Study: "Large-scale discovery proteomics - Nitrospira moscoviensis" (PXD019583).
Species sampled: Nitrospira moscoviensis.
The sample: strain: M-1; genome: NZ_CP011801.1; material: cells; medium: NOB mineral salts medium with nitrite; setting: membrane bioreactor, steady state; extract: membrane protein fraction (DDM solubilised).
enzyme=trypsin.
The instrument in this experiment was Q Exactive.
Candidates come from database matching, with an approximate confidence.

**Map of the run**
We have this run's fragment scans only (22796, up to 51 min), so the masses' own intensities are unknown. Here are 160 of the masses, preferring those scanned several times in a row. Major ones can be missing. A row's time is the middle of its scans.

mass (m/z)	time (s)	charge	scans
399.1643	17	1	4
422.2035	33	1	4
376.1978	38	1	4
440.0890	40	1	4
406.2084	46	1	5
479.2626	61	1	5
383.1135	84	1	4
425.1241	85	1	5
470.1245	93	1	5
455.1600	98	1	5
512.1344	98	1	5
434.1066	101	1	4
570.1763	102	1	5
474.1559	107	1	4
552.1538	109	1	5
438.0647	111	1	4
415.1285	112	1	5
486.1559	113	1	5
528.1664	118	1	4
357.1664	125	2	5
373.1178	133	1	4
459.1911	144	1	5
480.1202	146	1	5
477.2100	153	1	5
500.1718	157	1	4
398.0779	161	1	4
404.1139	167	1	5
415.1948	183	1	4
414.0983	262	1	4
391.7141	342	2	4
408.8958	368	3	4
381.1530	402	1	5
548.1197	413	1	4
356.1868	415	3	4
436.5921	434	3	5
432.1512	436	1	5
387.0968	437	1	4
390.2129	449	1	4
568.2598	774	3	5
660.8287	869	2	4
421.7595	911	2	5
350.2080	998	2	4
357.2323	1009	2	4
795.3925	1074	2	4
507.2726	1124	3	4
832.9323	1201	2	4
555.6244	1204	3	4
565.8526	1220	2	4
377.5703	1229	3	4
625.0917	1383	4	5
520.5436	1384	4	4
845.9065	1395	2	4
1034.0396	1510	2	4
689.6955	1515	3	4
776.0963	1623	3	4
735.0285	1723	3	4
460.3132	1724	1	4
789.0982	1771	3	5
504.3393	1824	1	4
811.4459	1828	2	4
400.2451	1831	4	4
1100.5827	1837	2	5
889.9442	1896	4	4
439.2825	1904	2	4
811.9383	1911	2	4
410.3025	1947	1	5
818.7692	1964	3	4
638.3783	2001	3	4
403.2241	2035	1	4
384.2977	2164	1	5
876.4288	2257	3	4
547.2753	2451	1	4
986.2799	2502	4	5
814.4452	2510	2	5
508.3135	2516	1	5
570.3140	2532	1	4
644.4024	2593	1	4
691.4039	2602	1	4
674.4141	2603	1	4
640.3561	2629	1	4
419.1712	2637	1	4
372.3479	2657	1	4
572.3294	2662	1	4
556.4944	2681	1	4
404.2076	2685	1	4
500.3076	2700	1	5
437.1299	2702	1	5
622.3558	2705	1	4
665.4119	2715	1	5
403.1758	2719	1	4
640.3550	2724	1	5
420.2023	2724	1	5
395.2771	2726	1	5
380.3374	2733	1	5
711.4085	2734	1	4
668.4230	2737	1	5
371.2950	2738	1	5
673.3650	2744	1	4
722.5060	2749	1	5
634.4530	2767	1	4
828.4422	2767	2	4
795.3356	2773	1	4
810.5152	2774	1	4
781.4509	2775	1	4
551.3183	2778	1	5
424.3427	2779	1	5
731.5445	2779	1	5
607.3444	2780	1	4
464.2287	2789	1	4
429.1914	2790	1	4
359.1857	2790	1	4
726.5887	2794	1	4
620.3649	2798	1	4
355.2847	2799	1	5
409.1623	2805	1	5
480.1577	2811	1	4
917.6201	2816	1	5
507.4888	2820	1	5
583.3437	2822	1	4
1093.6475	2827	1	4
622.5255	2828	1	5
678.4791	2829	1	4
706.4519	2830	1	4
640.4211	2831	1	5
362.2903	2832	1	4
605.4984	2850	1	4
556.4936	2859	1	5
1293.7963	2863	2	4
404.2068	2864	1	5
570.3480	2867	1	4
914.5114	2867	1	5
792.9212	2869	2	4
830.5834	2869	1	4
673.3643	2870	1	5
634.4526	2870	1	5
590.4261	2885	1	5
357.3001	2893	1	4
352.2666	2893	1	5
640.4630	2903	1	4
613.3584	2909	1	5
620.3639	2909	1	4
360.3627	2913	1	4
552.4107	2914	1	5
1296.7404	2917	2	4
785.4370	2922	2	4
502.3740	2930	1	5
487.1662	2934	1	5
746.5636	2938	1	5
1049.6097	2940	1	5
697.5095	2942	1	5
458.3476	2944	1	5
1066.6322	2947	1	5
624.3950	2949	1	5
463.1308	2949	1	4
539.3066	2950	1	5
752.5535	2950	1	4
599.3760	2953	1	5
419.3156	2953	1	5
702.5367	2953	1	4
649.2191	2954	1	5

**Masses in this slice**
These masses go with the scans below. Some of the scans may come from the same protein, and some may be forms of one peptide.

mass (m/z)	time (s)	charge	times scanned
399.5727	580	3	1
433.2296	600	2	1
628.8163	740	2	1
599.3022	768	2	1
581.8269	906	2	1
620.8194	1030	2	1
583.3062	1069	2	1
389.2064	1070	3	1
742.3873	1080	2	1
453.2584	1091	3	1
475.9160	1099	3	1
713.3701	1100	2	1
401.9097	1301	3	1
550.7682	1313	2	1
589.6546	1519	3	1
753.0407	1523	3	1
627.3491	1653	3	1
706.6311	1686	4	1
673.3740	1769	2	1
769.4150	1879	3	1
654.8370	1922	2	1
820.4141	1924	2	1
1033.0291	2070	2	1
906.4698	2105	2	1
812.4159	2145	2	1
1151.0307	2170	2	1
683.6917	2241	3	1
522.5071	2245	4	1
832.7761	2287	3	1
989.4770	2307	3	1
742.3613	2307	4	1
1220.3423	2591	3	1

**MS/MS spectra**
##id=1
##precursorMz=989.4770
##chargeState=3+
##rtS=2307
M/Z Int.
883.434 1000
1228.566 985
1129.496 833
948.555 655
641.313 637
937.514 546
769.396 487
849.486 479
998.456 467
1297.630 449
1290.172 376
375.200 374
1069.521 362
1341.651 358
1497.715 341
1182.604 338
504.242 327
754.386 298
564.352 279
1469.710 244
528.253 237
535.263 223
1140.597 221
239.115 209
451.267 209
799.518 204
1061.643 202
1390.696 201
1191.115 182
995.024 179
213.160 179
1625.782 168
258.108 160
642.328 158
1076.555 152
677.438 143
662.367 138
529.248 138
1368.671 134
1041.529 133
Peak assignments:
mz,ion
213.160,internal-IV
258.108,internal-EQ
375.200,y3
504.242,y4
528.253,b5
535.263,b9++
754.386,y6
769.396,b7
883.434,b8
998.456,y8
1041.529,a9
1069.521,b9
1129.496,y9
1182.604,b10
1228.566,y10
1297.630,b11
1341.651,y11
1368.671,b12
1469.710,y12
1497.715,b13
1625.782,b14
Possible peptides:
1. RDGQALQNWLDAEQIVMDEIHEARE, probability 0.99
Source protein: DUF2934 domain-containing protein (NITMOv2_3827, A0A0K2GGZ9)

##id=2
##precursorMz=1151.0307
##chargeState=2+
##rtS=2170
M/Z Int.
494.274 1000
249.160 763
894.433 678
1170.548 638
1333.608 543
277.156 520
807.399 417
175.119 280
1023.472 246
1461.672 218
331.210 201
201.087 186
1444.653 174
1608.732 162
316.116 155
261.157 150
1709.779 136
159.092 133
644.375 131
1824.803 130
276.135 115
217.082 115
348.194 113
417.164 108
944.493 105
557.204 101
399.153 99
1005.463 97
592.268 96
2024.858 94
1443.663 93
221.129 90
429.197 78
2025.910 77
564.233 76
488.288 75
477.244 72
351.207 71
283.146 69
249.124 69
Peak assignments:
mz,ion
175.119,y1
201.087,internal-AE
217.082,internal-DT
221.129,internal-TF-CO
249.124,internal-TF
249.160,a2
276.135,internal-FQ
277.156,b2
316.116,internal-AED
331.210,y3
348.194,b3
417.164,internal-AEDT
429.197,internal-IAED
477.244,b4
494.274,y4
592.268,b5
807.399,y7
894.433,y8
1005.463,y9-H2O
1023.472,y9
1170.548,y10
1333.608,y11
1443.663,y12-H2O
1444.653,y12-NH3
1461.672,y12
1608.732,y13
1709.779,y14
1824.803,y15
2024.858,y17
Possible peptides:
1. YIAEDTFQYFESPTDYGVR, probability 0.90
Source protein: Uncharacterized protein (NITMOv2_3515, A0A0K2GH28)

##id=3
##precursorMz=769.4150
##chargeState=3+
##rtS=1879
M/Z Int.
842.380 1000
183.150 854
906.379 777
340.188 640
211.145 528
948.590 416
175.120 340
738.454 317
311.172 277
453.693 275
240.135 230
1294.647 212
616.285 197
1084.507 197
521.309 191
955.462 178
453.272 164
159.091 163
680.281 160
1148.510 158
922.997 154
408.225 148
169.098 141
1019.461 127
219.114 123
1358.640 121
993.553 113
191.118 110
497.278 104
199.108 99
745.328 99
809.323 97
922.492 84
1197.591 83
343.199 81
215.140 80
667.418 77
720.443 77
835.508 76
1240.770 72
Peak assignments:
mz,ion
159.091,imm. W
175.120,y1
240.135,internal-PAA
311.172,internal-PAAA
340.188,internal-PIE
408.225,internal-PAAAP
453.272,internal-IPIE
453.693,y7++
521.309,internal-PAAAPI
616.285,y5-CH4SO
667.418,b7
680.281,y5
720.443,b8-H2O
738.454,b8
745.328,y6-CH4SO
809.323,y6
835.508,b9
842.380,y7-CH4SO
906.379,y7
948.590,b10
955.462,y8-CH4SO
1019.461,y8
1084.507,y9-CH4SO
1148.510,y9
1197.591,y10-CH4SO
1294.647,y11-CH4SO
1358.640,y11
Possible peptides:
1. LKSVPAAAPIPIELPEGM(ox)WDR, probability 0.98
Source protein: DUF2934 domain-containing protein (NITMOv2_3827, A0A0K2GGZ9)

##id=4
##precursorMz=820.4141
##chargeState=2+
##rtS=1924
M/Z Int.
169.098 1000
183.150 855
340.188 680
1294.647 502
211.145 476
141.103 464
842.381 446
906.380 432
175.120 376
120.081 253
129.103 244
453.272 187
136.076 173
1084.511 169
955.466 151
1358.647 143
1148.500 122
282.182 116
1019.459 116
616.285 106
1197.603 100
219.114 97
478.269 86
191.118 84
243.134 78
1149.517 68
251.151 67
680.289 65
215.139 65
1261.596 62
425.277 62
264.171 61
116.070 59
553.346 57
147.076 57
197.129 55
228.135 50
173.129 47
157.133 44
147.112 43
Relative to scan 3, the neutral mass is about 666.41 Da lighter. Shared peaks include scan 3's y1, y5, y7, y8, y9 and y11. Shifted by that mass: scan 3's b9 to 169.098 (b2 here), b10 to 282.182 (b3 here).
Peak assignments:
mz,ion
141.103,a2
169.098,b2
175.120,y1
264.171,b3-H2O
282.182,b3
340.188,internal-PIE
453.272,internal-IPIE
616.285,y5-CH4SO
680.289,y5
842.381,y7-CH4SO
906.380,y7
955.466,y8-CH4SO
1019.459,y8
1084.511,y9-CH4SO
1148.500,y9
1261.596,y10
1294.647,y11-CH4SO
1358.647,y11
Possible peptides:
1. APIPIELPEGM(ox)WDR, probability 0.98
Source protein: DUF2934 domain-containing protein (NITMOv2_3827, A0A0K2GGZ9)

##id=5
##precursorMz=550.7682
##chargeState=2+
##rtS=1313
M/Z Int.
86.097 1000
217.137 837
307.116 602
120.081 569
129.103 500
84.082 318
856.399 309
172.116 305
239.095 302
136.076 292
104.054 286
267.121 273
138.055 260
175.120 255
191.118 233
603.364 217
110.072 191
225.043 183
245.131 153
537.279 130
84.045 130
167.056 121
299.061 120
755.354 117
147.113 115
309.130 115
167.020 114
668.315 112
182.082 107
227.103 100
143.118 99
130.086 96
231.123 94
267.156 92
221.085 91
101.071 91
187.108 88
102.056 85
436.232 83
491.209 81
Peak assignments:
mz,ion
86.097,imm. L/I
104.054,imm. M
120.081,imm. F
175.120,y1
217.137,a2
245.131,b2
436.232,y4
537.279,y5
668.315,y6
755.354,y7
856.399,y8
Possible peptides:
1. MITSMTGFGR, probability 0.99
Source protein: Stress-induced protein (NITMOv2_2080, A0A0K2GD28)

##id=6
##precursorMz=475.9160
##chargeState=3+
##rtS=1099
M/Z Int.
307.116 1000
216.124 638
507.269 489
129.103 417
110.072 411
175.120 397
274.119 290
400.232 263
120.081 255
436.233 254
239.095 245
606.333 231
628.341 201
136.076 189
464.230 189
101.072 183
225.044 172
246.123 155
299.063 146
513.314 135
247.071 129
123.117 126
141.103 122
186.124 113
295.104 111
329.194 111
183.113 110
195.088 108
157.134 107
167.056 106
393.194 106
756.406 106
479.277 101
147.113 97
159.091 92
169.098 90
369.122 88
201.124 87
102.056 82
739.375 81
Peak assignments:
mz,ion
101.072,imm. Q
110.072,imm. H
175.120,y1
195.088,b2
329.194,y3-CH4SO
393.194,y3
400.232,y4-CH4SO
436.233,b4
464.230,y4
479.277,a5
507.269,b5
513.314,y5-CH4SO
606.333,b6
628.341,y6-CH4SO
756.406,y7-CH4SO
Possible peptides:
1. HGLQAVQDLAAM(ox)R, probability 0.99
Source protein: Stress-induced protein (NITMOv2_2080, A0A0K2GD28)

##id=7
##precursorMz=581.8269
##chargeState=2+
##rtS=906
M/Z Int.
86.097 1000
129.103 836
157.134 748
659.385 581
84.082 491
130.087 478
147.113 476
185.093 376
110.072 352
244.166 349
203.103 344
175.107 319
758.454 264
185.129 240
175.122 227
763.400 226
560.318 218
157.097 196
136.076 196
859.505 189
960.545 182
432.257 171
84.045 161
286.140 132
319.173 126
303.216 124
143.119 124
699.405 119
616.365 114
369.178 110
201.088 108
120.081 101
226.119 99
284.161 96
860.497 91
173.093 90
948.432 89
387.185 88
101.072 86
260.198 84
Peak assignments:
mz,ion
84.045,imm. Q-NH3
86.097,imm. L/I
101.072,imm. Q
175.107,a2
175.122,y1
185.093,b2-H2O
203.103,b2
286.140,b3-H2O
319.173,y3
387.185,b4-H2O
432.257,y4
560.318,y5
659.385,y6
758.454,y7
859.505,y8
960.545,y9
Possible peptides:
1. TTTTVVQLSGR, probability 0.99
Source protein: Putative VacJ-like lipoprotein (NITMOv2_4549, A0A0K2GJ00)

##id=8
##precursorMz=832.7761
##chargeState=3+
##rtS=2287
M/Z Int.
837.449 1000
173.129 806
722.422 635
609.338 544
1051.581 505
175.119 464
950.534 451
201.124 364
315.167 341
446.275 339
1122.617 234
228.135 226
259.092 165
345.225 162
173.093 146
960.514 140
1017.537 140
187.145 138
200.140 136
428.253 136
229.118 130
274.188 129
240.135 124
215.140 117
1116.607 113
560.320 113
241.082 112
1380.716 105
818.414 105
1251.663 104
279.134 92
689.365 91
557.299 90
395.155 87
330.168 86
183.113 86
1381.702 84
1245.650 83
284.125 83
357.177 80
Peak assignments:
mz,ion
173.093,internal-AT
173.129,a2
175.119,y1
183.113,b2-H2O
187.145,internal-TL-CO
200.140,internal-LN-CO
201.124,b2
215.140,internal-TL
228.135,internal-LN
229.118,internal-VE
241.082,internal-EE-H2O
259.092,internal-EE
274.188,y2
315.167,b3
330.168,internal-TLD
345.225,y3
357.177,internal-NLE
428.253,b4
446.275,y4
557.299,b5
609.338,y5
722.422,y6
837.449,y7
950.534,y8
960.514,b8
1017.537,b9
1051.581,y9
1116.607,b10
1122.617,y10
1245.650,b11
1251.663,y11
1380.716,y12
Possible peptides:
1. SLNLEKFQGVEEATLDLYTAVR, probability 0.99
Source protein: Putative VacJ-like lipoprotein (NITMOv2_4549, A0A0K2GJ00)

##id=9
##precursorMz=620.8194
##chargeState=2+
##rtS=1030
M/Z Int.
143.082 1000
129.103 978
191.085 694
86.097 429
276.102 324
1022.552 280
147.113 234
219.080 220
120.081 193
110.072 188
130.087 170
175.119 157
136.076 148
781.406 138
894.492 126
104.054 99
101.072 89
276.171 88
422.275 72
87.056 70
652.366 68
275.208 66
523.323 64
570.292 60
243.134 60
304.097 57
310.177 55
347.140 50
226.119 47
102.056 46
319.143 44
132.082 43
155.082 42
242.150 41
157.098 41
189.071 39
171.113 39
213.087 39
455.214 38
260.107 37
Peak assignments:
mz,ion
86.097,imm. L/I
102.056,imm. E
104.054,imm. M
120.081,imm. F
129.103,y1-H2O
130.087,y1-NH3
147.113,y1
189.071,internal-MG
191.085,a2
219.080,b2
242.150,internal-GAL
243.134,internal-LE
260.107,internal-MGA
275.208,y2
276.102,b3
276.171,internal-FK
319.143,a4
347.140,b4
422.275,y3
523.323,y4
652.366,y5
781.406,y6
894.492,y7
1022.552,y9
Possible peptides:
1. SMGALEETFKK, probability 0.99
Source protein: Stress-induced protein (NITMOv2_2080, A0A0K2GD28)

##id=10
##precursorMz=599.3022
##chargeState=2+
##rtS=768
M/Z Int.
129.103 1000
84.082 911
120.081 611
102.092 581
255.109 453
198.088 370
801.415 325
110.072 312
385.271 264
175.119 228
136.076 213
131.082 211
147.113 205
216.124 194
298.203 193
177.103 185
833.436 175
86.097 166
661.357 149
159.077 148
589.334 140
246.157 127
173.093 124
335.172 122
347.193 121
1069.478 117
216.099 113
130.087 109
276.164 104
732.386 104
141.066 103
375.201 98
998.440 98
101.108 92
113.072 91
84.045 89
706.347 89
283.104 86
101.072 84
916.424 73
Peak assignments:
mz,ion
84.045,imm. E-H2O
84.082,imm. K-NH3
86.097,imm. L/I
101.108,a1
136.076,imm. Y
175.119,y1
246.157,y2
375.201,y3
706.347,y5
998.440,y7
1069.478,y8
Possible peptides:
1. KAYELW(diox)EAR, probability 0.40
2. something else, probability 0.60
Source protein: DUF2934 domain-containing protein (NITMOv2_3827, A0A0K2GGZ9), if the peptide is right

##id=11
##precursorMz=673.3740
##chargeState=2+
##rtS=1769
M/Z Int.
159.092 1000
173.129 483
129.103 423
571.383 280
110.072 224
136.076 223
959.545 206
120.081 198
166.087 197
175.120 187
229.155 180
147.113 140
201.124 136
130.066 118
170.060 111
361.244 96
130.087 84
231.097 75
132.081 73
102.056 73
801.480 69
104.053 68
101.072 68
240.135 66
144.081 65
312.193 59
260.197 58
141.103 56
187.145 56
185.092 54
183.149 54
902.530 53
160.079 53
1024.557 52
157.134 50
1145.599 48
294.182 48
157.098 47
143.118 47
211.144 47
Peak assignments:
mz,ion
102.056,imm. E
129.103,y1-H2O
130.087,y1-NH3
147.113,y1
159.092,imm. W
173.129,a2
183.149,internal-PL-CO
201.124,b2
211.144,internal-PL
231.097,internal-TE
260.197,y2
294.182,internal-PLT-H2O
312.193,internal-PLT
361.244,y3
571.383,y5
801.480,y7
902.530,y8
959.545,y9
Possible peptides:
1. SLWGTTEPLTLK, probability 0.99
Source protein: Lipoprotein (NITMOv2_1176, A0A0K2GAH5)

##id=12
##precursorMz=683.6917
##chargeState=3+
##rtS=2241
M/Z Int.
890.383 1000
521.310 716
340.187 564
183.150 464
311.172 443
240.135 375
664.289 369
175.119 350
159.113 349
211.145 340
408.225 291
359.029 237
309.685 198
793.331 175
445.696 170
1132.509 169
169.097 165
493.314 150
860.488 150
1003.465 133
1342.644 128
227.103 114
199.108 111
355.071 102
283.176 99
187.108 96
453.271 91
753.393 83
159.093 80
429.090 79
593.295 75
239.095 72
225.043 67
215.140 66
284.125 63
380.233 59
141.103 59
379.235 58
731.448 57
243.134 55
Peak assignments:
mz,ion
159.093,imm. W
159.113,a2
169.097,b2-H2O
175.119,y1
183.150,internal-PI-CO
187.108,b2
199.108,internal-PE-CO
211.145,internal-PI
215.140,internal-IE-CO
227.103,internal-PE
240.135,internal-PAA
243.134,internal-IE
284.125,internal-PEG
311.172,internal-PAAA
340.187,internal-PIE
379.235,internal-APIP
408.225,b5-H2O
445.696,y7++
453.271,internal-IPIE
521.310,internal-PAAAPI
664.289,y5
793.331,y6
890.383,y7
1003.465,y8
1132.509,y9
1342.644,y11
Possible peptides:
1. SVPAAAPIPIELPEGMWDR, probability 0.90
Source protein: DUF2934 domain-containing protein (NITMOv2_3827, A0A0K2GGZ9)

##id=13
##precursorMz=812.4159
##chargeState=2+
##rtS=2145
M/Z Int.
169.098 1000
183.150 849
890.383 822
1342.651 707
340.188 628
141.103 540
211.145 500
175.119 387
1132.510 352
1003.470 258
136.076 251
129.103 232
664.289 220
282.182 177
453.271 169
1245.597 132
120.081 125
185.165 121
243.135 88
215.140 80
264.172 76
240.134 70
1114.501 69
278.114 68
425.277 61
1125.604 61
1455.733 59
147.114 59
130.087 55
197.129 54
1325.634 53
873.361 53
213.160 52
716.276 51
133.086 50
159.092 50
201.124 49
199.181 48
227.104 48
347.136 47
Against scan 4, this peptide measures about 16.00 Da lighter. The peaks in common include scan 4's b2, b3 and y1. Shifted by that mass: that scan's y5 to 664.289, y7 to 890.383, y8 to 1003.470, y9 to 1132.510, y10 to 1245.597.
Peak assignments:
mz,ion
141.103,a2
159.092,imm. W
169.098,b2
175.119,y1
183.150,internal-PI-CO
211.145,internal-PI
215.140,internal-IE-CO
227.104,internal-PE
243.135,internal-IE
264.172,b3-H2O
282.182,b3
340.188,internal-PIE
453.271,internal-IPIE
664.289,y5
716.276,internal-PEGMWD
873.361,y7-NH3
890.383,y7
1003.470,y8
1114.501,y9-H2O
1132.510,y9
1245.597,y10
1325.634,y11-NH3
1342.651,y11
1455.733,y12
Possible peptides:
1. APIPIELPEGMWDR, probability 0.99
Source protein: DUF2934 domain-containing protein (NITMOv2_3827, A0A0K2GGZ9)

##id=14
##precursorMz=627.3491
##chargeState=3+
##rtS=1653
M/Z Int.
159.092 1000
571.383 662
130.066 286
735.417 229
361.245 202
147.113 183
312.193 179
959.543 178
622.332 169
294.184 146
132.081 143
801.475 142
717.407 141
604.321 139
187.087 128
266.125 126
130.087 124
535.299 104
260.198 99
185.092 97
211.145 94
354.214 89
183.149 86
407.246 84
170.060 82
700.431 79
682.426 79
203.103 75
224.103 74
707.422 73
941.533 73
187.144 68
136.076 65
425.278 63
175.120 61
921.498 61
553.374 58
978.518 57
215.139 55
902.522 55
Against scan 11, this peptide measures about 534.29 Da heavier. The peaks in common include that scan's y1, y2, y3, y5, y7, y8 and y9. Shifted by that mass: that scan's b2 to 735.417 (b7 here).
Peak assignments:
mz,ion
130.087,y1-NH3
147.113,y1
159.092,imm. W
183.149,internal-PL-CO
185.092,internal-TT-H2O
187.144,internal-LT-CO
203.103,internal-TT
211.145,internal-PL
215.139,internal-LT
260.198,y2
266.125,internal-HQ
294.184,internal-PLT-H2O
312.193,internal-PLT
361.245,y3
425.278,internal-PLTL
535.299,b5
553.374,y5-H2O
571.383,y5
604.321,b6-H2O
622.332,b6
700.431,y6
707.422,a7
717.407,b7-H2O
735.417,b7
801.475,y7
902.522,y8
921.498,b8
941.533,y9-H2O
959.543,y9
978.518,b9
Possible peptides:
1. LGVHQSLWGTTEPLTLK, probability 0.99
Source protein: Lipoprotein (NITMOv2_1176, A0A0K2GAH5)

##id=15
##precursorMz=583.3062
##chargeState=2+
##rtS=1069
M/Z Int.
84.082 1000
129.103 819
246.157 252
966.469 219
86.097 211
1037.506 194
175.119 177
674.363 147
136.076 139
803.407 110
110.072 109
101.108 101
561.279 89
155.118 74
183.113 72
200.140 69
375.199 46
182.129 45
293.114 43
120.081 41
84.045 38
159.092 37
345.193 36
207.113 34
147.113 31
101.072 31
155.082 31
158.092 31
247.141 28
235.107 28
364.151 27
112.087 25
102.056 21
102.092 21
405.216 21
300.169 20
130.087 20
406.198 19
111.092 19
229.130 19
Peak assignments:
mz,ion
84.045,imm. E-H2O
84.082,imm. K-NH3
86.097,imm. L/I
101.108,a1
102.056,imm. E
112.087,imm. R-NH3
136.076,imm. Y
158.092,y1-NH3
159.092,imm. W
175.119,y1
182.129,b2-H2O
183.113,b2-NH3
200.140,b2
207.113,internal-AY-CO
229.130,y2-NH3
235.107,internal-AY
246.157,y2
293.114,internal-YE
300.169,internal-LW
345.193,b3-H2O
364.151,internal-AYE
375.199,y3
406.198,internal-YEL
561.279,y4
674.363,y5
803.407,y6
966.469,y7
1037.506,y8
Possible peptides:
1. KAYELWEAR, probability 0.99
Source protein: DUF2934 domain-containing protein (NITMOv2_3827, A0A0K2GGZ9)

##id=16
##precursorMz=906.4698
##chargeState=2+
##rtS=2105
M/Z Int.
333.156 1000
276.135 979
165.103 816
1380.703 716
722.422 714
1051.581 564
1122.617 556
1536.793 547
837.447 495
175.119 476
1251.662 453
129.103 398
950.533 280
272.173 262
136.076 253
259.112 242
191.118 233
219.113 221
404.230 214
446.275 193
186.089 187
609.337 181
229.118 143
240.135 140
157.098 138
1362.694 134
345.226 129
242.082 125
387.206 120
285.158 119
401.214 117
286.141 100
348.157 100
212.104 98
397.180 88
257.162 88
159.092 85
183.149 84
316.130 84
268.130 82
Compared with scan 8, the neutral mass is about 684.38 Da lighter. Recurring here: scan 8's y5, y6, y7, y8, y9, y10, y11 and y12. Moved by the same mass: that scan's b8 to 276.135 (b2 here), b9 to 333.156 (b3 here).
Peak assignments:
mz,ion
129.103,internal-GV-CO
136.076,imm. Y
157.098,internal-GV
175.119,y1
186.089,internal-QG
229.118,internal-VE
257.162,y2-NH3
268.130,internal-GVE-H2O
276.135,b2
285.158,internal-QGV
286.141,internal-GVE
316.130,b3-NH3
333.156,b3
345.226,y3
446.275,y4
609.337,y5
722.422,y6
837.447,y7
950.533,y8
1051.581,y9
1122.617,y10
1251.662,y11
1362.694,y12-H2O
1380.703,y12
1536.793,y14
Possible peptides:
1. FQGVEEATLDLYTAVR, probability 0.99
Source protein: Putative VacJ-like lipoprotein (NITMOv2_4549, A0A0K2GJ00)

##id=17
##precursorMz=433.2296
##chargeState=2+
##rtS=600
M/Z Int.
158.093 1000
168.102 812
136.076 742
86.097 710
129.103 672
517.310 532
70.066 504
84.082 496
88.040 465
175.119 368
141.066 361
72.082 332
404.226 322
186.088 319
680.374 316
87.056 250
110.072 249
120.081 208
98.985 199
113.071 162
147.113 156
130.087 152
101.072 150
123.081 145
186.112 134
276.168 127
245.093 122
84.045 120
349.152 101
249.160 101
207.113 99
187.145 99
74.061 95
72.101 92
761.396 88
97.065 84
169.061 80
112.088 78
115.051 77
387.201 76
Peak assignments:
mz,ion
74.061,imm. T
84.045,imm. Q-NH3
86.097,imm. L/I
87.056,a1
101.072,imm. Q
112.088,imm. R-NH3
136.076,imm. Y
158.093,a2
169.061,b2-NH3
175.119,y1
186.088,b2
276.168,y2
349.152,b3
387.201,y3-NH3
404.226,y3
517.310,y4
680.374,y5
Possible peptides:
1. NAYLQTR, probability 0.99
Source protein: Putative VacJ-like lipoprotein (NITMOv2_4549, A0A0K2GJ00)

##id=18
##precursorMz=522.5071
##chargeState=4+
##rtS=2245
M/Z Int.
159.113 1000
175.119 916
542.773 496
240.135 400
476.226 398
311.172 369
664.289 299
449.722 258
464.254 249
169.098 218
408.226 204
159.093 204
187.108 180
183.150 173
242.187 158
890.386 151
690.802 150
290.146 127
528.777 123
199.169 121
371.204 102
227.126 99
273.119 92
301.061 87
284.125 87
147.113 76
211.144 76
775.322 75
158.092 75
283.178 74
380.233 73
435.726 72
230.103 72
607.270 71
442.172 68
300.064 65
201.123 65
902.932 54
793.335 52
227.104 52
Compared with scan 12, this peptide measures about 37.95 Da heavier. The peaks in common include scan 12's b2, y1, y5, y6 and y7.
Peak assignments:
mz,ion
158.092,y1-NH3
159.093,imm. W
159.113,a2
169.098,b2-H2O
175.119,y1
183.150,internal-PI-CO
187.108,b2
211.144,internal-PI
227.104,internal-PE
230.103,y3-NH3++
240.135,internal-PAA
273.119,y2-NH3
284.125,internal-PEG
290.146,y2
311.172,internal-PAAA
408.226,b5-H2O
476.226,y3
607.270,y4
664.289,y5
690.802,y11++
775.322,y6-H2O
793.335,y6
890.386,y7
Possible peptides:
1. SVPAAAPIPIELPEGMWDR and a potassium ion in place of a proton (+37.956 Da), position not fixed by the fragments, probability 0.90
Source protein: DUF2934 domain-containing protein (NITMOv2_3827, A0A0K2GGZ9)

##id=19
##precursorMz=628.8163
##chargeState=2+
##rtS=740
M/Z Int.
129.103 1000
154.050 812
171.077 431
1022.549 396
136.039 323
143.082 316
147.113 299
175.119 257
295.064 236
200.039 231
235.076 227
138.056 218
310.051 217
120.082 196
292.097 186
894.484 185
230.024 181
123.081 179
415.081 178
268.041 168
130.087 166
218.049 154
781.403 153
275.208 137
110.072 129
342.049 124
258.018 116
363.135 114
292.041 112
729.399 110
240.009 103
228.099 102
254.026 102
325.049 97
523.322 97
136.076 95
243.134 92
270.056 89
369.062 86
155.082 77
Relative to scan 9, the neutral mass is about 15.99 Da heavier. The peaks in common include scan 9's y1, y2, y4, y6, y7 and y9. Shifted by that mass: that scan's b2 to 235.076, b3 to 292.097, b4 to 363.135.
Peak assignments:
mz,ion
120.082,imm. F
129.103,y1-H2O
130.087,y1-NH3
147.113,y1
171.077,b2-CH4SO
228.099,b3-CH4SO
235.076,b2
275.208,y2
292.097,b3
363.135,b4
523.322,y4
781.403,y6
894.484,y7
1022.549,y9
Possible peptides:
1. SM(ox)GALEETFKK, probability 0.99
Source protein: Stress-induced protein (NITMOv2_2080, A0A0K2GD28)

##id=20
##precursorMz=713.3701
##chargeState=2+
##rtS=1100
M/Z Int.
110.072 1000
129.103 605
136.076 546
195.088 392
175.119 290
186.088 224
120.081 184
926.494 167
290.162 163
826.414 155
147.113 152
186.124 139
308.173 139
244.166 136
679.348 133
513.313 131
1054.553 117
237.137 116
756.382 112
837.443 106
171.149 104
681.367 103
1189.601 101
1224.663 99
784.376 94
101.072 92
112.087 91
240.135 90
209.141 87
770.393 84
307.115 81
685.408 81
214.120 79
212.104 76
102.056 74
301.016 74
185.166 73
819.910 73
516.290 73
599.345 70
Peak assignments:
mz,ion
101.072,imm. Q
110.072,imm. H
112.087,imm. R-NH3
175.119,y1
195.088,b2
290.162,b3-H2O
308.173,b3
513.313,y5-CH4SO
681.367,precursor-CH4SO++
1224.663,y12-CH4SO
Possible peptides:
1. HGLQAVQDLAAM(ox)R, probability 0.90
Source protein: Stress-induced protein (NITMOv2_2080, A0A0K2GD28)

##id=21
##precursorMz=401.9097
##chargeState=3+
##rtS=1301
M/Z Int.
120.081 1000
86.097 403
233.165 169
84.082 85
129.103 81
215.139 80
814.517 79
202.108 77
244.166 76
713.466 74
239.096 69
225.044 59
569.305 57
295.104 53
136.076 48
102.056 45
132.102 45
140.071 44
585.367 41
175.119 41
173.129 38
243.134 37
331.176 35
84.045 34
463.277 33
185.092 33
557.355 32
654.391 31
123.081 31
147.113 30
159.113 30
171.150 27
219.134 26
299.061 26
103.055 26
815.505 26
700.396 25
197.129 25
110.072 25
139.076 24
Peak assignments:
mz,ion
84.045,imm. E-H2O
84.082,imm. K-NH3
86.097,imm. L/I
102.056,imm. E
120.081,imm. F
129.103,y1-H2O
147.113,y1
215.139,internal-LE-CO
233.165,a2
243.134,internal-LE
244.166,y2
463.277,y8-H2O++
713.466,y6
814.517,y7
Possible peptides:
1. FLETSIRLPK, probability 0.90
Source protein: Stress-induced protein (NITMOv2_2080, A0A0K2GD28)

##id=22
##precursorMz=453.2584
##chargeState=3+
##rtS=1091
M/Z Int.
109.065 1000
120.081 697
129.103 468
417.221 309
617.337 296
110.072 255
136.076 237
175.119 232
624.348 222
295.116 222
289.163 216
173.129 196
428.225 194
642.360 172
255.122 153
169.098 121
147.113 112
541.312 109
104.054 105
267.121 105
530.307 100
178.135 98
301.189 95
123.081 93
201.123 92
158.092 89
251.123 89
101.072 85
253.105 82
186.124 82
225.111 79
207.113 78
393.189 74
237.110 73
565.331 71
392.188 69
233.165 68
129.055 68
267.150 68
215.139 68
Peak assignments:
mz,ion
101.072,imm. Q
158.092,y1-NH3
175.119,y1
289.163,y3
417.221,y4
428.225,b4
530.307,y5
541.312,b5
617.337,y6
624.348,b6-H2O
642.360,b6
Possible peptides:
1. GRVDLTVSLQGGR, probability 0.99
Source protein: Stress-induced protein (NITMOv2_2080, A0A0K2GD28)

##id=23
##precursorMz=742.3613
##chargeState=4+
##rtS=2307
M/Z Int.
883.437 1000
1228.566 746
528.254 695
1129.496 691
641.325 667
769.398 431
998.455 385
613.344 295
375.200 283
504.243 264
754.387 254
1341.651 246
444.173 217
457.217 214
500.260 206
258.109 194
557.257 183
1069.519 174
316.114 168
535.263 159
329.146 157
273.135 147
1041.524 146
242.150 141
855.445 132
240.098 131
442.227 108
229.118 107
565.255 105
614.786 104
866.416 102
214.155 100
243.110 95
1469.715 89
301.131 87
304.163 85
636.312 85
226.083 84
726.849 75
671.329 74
Same neutral mass as scan 1, at another charge and at about the same time. Shared peaks include that scan's y3, y4, y6, y8, y9, y10, y11 and y12.
Peak assignments:
mz,ion
214.155,internal-LQ-CO
229.118,internal-LD
240.098,internal-EQ-H2O
242.150,internal-LQ
243.110,internal-QN
258.109,internal-EQ
273.135,internal-NW-CO
301.131,internal-NW
304.163,y2
316.114,internal-DAE
329.146,internal-AEQ
375.200,y3
442.227,b8++
444.173,internal-DAEQ
457.217,b4
500.260,a5
504.243,y4
528.254,b5
535.263,b9++
565.255,y9++
614.786,y10++
671.329,y11++
726.849,y12-NH3++
754.387,y6
769.398,b7
855.445,a8
866.416,b8-NH3
883.437,b8
998.455,y8
1041.524,a9
1069.519,b9
1129.496,y9
1228.566,y10
1341.651,y11
1469.715,y12
Possible peptides:
1. RDGQALQNWLDAEQIVMDEIHEARE, probability 0.98
Source protein: DUF2934 domain-containing protein (NITMOv2_3827, A0A0K2GGZ9)

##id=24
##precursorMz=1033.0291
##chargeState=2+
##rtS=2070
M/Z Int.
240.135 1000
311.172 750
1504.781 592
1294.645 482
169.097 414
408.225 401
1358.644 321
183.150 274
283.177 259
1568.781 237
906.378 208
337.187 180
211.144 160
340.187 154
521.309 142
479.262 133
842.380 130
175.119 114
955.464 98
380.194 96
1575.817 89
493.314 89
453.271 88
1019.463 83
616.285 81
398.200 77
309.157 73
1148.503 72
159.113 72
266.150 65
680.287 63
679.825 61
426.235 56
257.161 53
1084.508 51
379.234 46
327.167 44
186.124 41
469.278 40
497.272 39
Compared with scan 12, this peptide measures about 15.99 Da heavier. The peaks in common include that scan's y1. Moved by the same mass: that scan's y5 to 680.287, y7 to 906.378, y8 to 1019.463, y9 to 1148.503, y11 to 1358.644.
Peak assignments:
mz,ion
159.113,a2
169.097,b2-H2O
175.119,y1
240.135,internal-PAA
266.150,b3-H2O
311.172,internal-PAAA
337.187,b4-H2O
340.187,internal-PIE
379.234,internal-APIP
408.225,b5-H2O
426.235,b5
453.271,internal-IPIE
469.278,a6
479.262,b6-H2O
497.272,b6
521.309,internal-PAAAPI
616.285,y5-CH4SO
679.825,y11++
680.287,y5
842.380,y7-CH4SO
906.378,y7
955.464,y8-CH4SO
1019.463,y8
1084.508,y9-CH4SO
1148.503,y9
1294.645,y11-CH4SO
1358.644,y11
1504.781,y13-CH4SO
1568.781,y13
1575.817,y14-CH4SO
Possible peptides:
1. SVPAAAPIPIELPEGM(ox)WDR, probability 0.90
Source protein: DUF2934 domain-containing protein (NITMOv2_3827, A0A0K2GGZ9)

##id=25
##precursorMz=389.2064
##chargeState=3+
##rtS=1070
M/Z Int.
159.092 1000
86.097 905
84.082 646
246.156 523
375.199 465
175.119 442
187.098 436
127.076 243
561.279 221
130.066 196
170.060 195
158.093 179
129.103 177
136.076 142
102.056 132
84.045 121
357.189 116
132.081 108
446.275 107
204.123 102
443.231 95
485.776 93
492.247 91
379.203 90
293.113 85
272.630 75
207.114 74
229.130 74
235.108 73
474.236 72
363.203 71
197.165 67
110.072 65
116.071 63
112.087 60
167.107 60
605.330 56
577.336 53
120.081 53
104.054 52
Same neutral mass as scan 15, in a different charge state and at about the same time. The peaks in common include scan 15's y1, y2, y3 and y4.
Peak assignments:
mz,ion
84.045,imm. E-H2O
84.082,imm. K-NH3
86.097,imm. L/I
102.056,imm. E
112.087,imm. R-NH3
136.076,imm. Y
158.093,y1-NH3
159.092,imm. W
175.119,y1
207.114,internal-AY-CO
229.130,y2-NH3
235.108,internal-AY
246.156,y2
272.630,y4-NH3++
293.113,internal-YE
357.189,y3-H2O
363.203,b3
375.199,y3
474.236,b4-H2O
492.247,b4
561.279,y4
577.336,a5
605.330,b5
Possible peptides:
1. KAYELWEAR, probability 0.99
Source protein: DUF2934 domain-containing protein (NITMOv2_3827, A0A0K2GGZ9)

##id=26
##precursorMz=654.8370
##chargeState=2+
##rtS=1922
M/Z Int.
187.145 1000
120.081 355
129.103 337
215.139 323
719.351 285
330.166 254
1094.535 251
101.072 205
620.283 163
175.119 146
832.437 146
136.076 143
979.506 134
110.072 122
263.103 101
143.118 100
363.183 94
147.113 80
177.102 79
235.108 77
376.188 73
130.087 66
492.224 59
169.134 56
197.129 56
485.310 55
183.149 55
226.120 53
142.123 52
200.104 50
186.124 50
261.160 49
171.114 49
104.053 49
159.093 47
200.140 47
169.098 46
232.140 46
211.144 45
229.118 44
Peak assignments:
mz,ion
101.072,imm. Q
104.053,imm. M
120.081,imm. F
175.119,y1
187.145,a2
197.129,b2-H2O
215.139,b2
229.118,internal-LD
232.140,y2
235.108,internal-DF-CO
261.160,internal-FL
263.103,internal-DF
330.166,b3
363.183,y3
376.188,internal-LDF
492.224,y4
620.283,y5
719.351,y6
832.437,y7
979.506,y8
1094.535,y9
Possible peptides:
1. TLDFLVQEMGR, probability 0.99
Source protein: Stress-induced protein (NITMOv2_2080, A0A0K2GD28)

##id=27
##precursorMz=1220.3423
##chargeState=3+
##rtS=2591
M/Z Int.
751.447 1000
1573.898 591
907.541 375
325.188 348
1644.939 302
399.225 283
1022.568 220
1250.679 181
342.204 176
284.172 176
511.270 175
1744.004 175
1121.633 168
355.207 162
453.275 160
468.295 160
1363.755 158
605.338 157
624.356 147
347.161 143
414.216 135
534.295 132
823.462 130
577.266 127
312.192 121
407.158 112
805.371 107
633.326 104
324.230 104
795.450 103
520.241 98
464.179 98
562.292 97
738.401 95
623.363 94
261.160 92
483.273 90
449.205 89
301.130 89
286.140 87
Peak assignments:
mz,ion
261.160,internal-IF
284.172,y2
286.140,internal-GDI
301.130,internal-NW
324.230,internal-PII
325.188,internal-LNP
342.204,b3
355.207,y3
399.225,b4
407.158,internal-YAGD
414.216,internal-INW
453.275,internal-PIIE
468.295,y4
511.270,internal-PINW
534.295,a5
562.292,b5
624.356,internal-PINWL
633.326,b6
751.447,y7
805.371,b8
907.541,y9
1022.568,y10
1121.633,y11
1250.679,y12
1363.755,y13
1573.898,y15
1644.939,y16
1744.004,y17
Possible peptides:
1. DLLGYAGDIFLNPINWLVAPIIEVDGVPSVIAHK, probability 0.99
Source protein: Putative VacJ-like lipoprotein (NITMOv2_4549, A0A0K2GJ00)

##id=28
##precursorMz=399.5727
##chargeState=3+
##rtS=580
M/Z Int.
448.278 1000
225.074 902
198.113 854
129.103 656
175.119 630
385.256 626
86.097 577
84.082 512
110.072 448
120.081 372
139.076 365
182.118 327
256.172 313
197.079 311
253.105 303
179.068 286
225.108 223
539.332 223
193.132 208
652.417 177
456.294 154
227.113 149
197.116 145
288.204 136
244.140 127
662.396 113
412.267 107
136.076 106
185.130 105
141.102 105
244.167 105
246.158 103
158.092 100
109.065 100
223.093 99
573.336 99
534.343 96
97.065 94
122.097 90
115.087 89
Peak assignments:
mz,ion
86.097,imm. L/I
158.092,y1-NH3
175.119,y1
185.130,b2
193.132,y3++
288.204,y2
385.256,y3
456.294,y4
Possible peptides:
1. LATALEAAAPLR, probability 0.70
2. something else, probability 0.30
Source protein: Oxygen sensor histidine kinase NreB (NITMOv2_2678, A0A0K2GDQ6), if the peptide is right

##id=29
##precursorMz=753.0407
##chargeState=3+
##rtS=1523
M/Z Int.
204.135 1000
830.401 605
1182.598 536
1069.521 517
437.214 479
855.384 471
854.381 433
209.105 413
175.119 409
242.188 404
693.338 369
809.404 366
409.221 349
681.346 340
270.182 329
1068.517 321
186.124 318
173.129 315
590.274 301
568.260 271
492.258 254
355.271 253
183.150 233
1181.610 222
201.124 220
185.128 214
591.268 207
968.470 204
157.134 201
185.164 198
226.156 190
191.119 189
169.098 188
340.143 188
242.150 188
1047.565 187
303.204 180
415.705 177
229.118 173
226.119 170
Peak assignments:
mz,ion
186.124,y2-H2O
201.124,a2
204.135,y2
229.118,b2
303.204,y3
340.143,internal-AHM
409.221,a4
415.705,y8++
437.214,b4
568.260,b5
681.346,b6
693.338,y7
809.404,b7
830.401,y8
Possible peptides:
1. LDAHMLQFEQTIHSSESVGK, probability 0.90
Source protein: Stress-induced protein (NITMOv2_2080, A0A0K2GD28)

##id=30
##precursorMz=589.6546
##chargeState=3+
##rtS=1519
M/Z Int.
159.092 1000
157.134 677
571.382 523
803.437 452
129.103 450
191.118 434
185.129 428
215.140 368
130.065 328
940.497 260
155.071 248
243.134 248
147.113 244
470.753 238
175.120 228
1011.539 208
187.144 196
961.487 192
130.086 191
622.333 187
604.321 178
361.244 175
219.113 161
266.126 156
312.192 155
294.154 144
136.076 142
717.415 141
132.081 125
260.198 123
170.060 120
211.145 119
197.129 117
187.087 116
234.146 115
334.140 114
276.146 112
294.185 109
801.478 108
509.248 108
Relative to scan 14, this peptide measures about 113.08 Da lighter. The peaks in common include that scan's y1, y2, y3, y5 and y7. Shifted by that mass: scan 14's b6 to 509.248 (b5 here), b7 to 622.333 (b6 here).
Peak assignments:
mz,ion
129.103,a2
130.086,y1-NH3
147.113,y1
159.092,imm. W
260.198,y2
276.146,b3-H2O
294.154,b3
312.192,internal-PLT
361.244,y3
509.248,b5
571.382,y5
604.321,b6-H2O
622.333,b6
801.478,y7
Possible peptides:
1. GVHQSLWGTTEPLTLK, probability 0.99
Source protein: Lipoprotein (NITMOv2_1176, A0A0K2GAH5)

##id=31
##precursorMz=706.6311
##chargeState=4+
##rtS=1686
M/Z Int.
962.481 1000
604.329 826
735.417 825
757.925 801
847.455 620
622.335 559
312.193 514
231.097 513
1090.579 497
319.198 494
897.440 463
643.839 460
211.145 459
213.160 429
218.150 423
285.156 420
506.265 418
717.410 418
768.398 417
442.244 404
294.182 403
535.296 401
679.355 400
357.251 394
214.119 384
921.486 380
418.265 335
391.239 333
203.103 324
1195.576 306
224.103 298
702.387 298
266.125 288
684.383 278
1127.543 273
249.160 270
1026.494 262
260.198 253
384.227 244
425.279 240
Relative to scan 14, this peptide measures about 943.47 Da heavier. Shared peaks include that scan's b5, b6, b7 and b8. Moved by the same mass: that scan's y1 to 1090.579 (y11 here).
Peak assignments:
mz,ion
203.103,internal-TT
211.145,internal-PL
218.150,y2
231.097,internal-TE
266.125,internal-HQ
294.182,internal-PLT-H2O
312.193,internal-PLT
319.198,y3
418.265,y4
425.279,internal-PLTL
535.296,b5
604.329,y6
622.335,b6
717.410,b7-H2O
735.417,b7
757.925,y15++
847.455,y9
921.486,b8
962.481,y10
1090.579,y11
Possible peptides:
1. LGVHQSLWGTTEPLTLKN(deam)GSVGEVTAK, probability 0.90
Source protein: Lipoprotein (NITMOv2_1176, A0A0K2GAH5)

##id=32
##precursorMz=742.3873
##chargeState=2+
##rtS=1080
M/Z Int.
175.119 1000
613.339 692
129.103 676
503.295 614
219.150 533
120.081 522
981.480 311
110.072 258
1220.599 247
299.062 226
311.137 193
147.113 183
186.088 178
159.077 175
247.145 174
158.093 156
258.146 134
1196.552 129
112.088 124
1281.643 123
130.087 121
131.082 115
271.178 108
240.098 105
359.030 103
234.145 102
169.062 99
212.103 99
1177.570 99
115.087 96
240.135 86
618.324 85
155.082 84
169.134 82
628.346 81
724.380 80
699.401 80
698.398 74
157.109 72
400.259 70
Peak assignments:
mz,ion
112.088,imm. R-NH3
120.081,imm. F
131.082,internal-SA-CO
157.109,y1-H2O
158.093,y1-NH3
159.077,internal-SA
175.119,y1
219.150,a2
247.145,b2
271.178,y2-NH3
503.295,y5
618.324,y6
981.480,b8
1220.599,y11-NH3
Possible peptides:
1. FVSQTRFDGSALR, probability 0.90
Source protein: Lipoprotein (NITMOv2_1176, A0A0K2GAH5)

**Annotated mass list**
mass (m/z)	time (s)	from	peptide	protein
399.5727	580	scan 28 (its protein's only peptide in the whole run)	LATALEAAAPLR (uncertain)	Oxygen sensor histidine kinase NreB (A0A0K2GDQ6), if the peptide is right (rests on one peptide)
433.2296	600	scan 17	NAYLQTR	Putative VacJ-like lipoprotein (A0A0K2GJ00)
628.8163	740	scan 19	SM(ox)GALEETFKK	Stress-induced protein (A0A0K2GD28)
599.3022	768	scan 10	KAYELW(diox)EAR (only a guess)	DUF2934 domain-containing protein (A0A0K2GGZ9), if the peptide is right
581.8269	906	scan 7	TTTTVVQLSGR	Putative VacJ-like lipoprotein (A0A0K2GJ00)
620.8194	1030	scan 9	SMGALEETFKK	Stress-induced protein (A0A0K2GD28)
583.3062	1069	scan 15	KAYELWEAR	DUF2934 domain-containing protein (A0A0K2GGZ9)
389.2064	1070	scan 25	KAYELWEAR	DUF2934 domain-containing protein (A0A0K2GGZ9)
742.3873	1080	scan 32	FVSQTRFDGSALR	Lipoprotein (A0A0K2GAH5)
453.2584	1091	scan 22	GRVDLTVSLQGGR	Stress-induced protein (A0A0K2GD28)
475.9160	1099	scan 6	HGLQAVQDLAAM(ox)R	Stress-induced protein (A0A0K2GD28)
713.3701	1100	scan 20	HGLQAVQDLAAM(ox)R	Stress-induced protein (A0A0K2GD28)
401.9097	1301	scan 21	FLETSIRLPK	Stress-induced protein (A0A0K2GD28)
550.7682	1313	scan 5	MITSMTGFGR	Stress-induced protein (A0A0K2GD28)
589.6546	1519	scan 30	GVHQSLWGTTEPLTLK	Lipoprotein (A0A0K2GAH5)
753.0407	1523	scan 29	LDAHMLQFEQTIHSSESVGK	Stress-induced protein (A0A0K2GD28)
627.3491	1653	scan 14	LGVHQSLWGTTEPLTLK	Lipoprotein (A0A0K2GAH5)
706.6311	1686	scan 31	LGVHQSLWGTTEPLTLKN(deam)GSVGEVTAK	Lipoprotein (A0A0K2GAH5)
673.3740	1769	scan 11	SLWGTTEPLTLK	Lipoprotein (A0A0K2GAH5)
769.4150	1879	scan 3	LKSVPAAAPIPIELPEGM(ox)WDR	DUF2934 domain-containing protein (A0A0K2GGZ9)
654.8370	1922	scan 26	TLDFLVQEMGR	Stress-induced protein (A0A0K2GD28)
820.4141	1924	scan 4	APIPIELPEGM(ox)WDR	DUF2934 domain-containing protein (A0A0K2GGZ9)
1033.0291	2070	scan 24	SVPAAAPIPIELPEGM(ox)WDR	DUF2934 domain-containing protein (A0A0K2GGZ9)
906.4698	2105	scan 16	FQGVEEATLDLYTAVR	Putative VacJ-like lipoprotein (A0A0K2GJ00)
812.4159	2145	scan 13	APIPIELPEGMWDR	DUF2934 domain-containing protein (A0A0K2GGZ9)
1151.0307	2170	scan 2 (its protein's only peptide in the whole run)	YIAEDTFQYFESPTDYGVR	Uncharacterized protein (A0A0K2GH28) (rests on one peptide)
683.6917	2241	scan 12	SVPAAAPIPIELPEGMWDR	DUF2934 domain-containing protein (A0A0K2GGZ9)
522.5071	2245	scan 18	SVPAAAPIPIELPEGMWDR and a potassium ion in place of a proton (+37.956 Da), position not fixed by the fragments	DUF2934 domain-containing protein (A0A0K2GGZ9)
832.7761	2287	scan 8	SLNLEKFQGVEEATLDLYTAVR	Putative VacJ-like lipoprotein (A0A0K2GJ00)
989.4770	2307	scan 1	RDGQALQNWLDAEQIVMDEIHEARE	DUF2934 domain-containing protein (A0A0K2GGZ9)
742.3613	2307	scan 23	RDGQALQNWLDAEQIVMDEIHEARE	DUF2934 domain-containing protein (A0A0K2GGZ9)
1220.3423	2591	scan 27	DLLGYAGDIFLNPINWLVAPIIEVDGVPSVIAHK	Putative VacJ-like lipoprotein (A0A0K2GJ00)

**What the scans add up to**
- Scans 1, 3, 4, 12, 13, 15, 18, 23, 24 and 25: 5 peptides of DUF2934 domain-containing protein (NITMOv2_3827, A0A0K2GGZ9). These scans cover residues 11-31, 35-43 and 46-70 of its 70 residues. Scan 10 may belong here too.
- Scans 5, 6, 9, 19, 20, 21, 22, 26 and 29: 7 peptides of Stress-induced protein (NITMOv2_2080, A0A0K2GD28). These scans cover residues 1-10, 29-49, 58-70, 133-145 and 223-253 of its 289 residues.
- Scans 7, 8, 16, 17 and 27: 5 peptides of Putative VacJ-like lipoprotein (NITMOv2_4549, A0A0K2GJ00). These scans cover residues 210-243, 246-256 and 265-293 of its 299 residues.
- Scans 11, 14, 30, 31 and 32: 5 peptides of Lipoprotein (NITMOv2_1176, A0A0K2GAH5). These scans cover residues 65-91 and 193-205 of its 207 residues.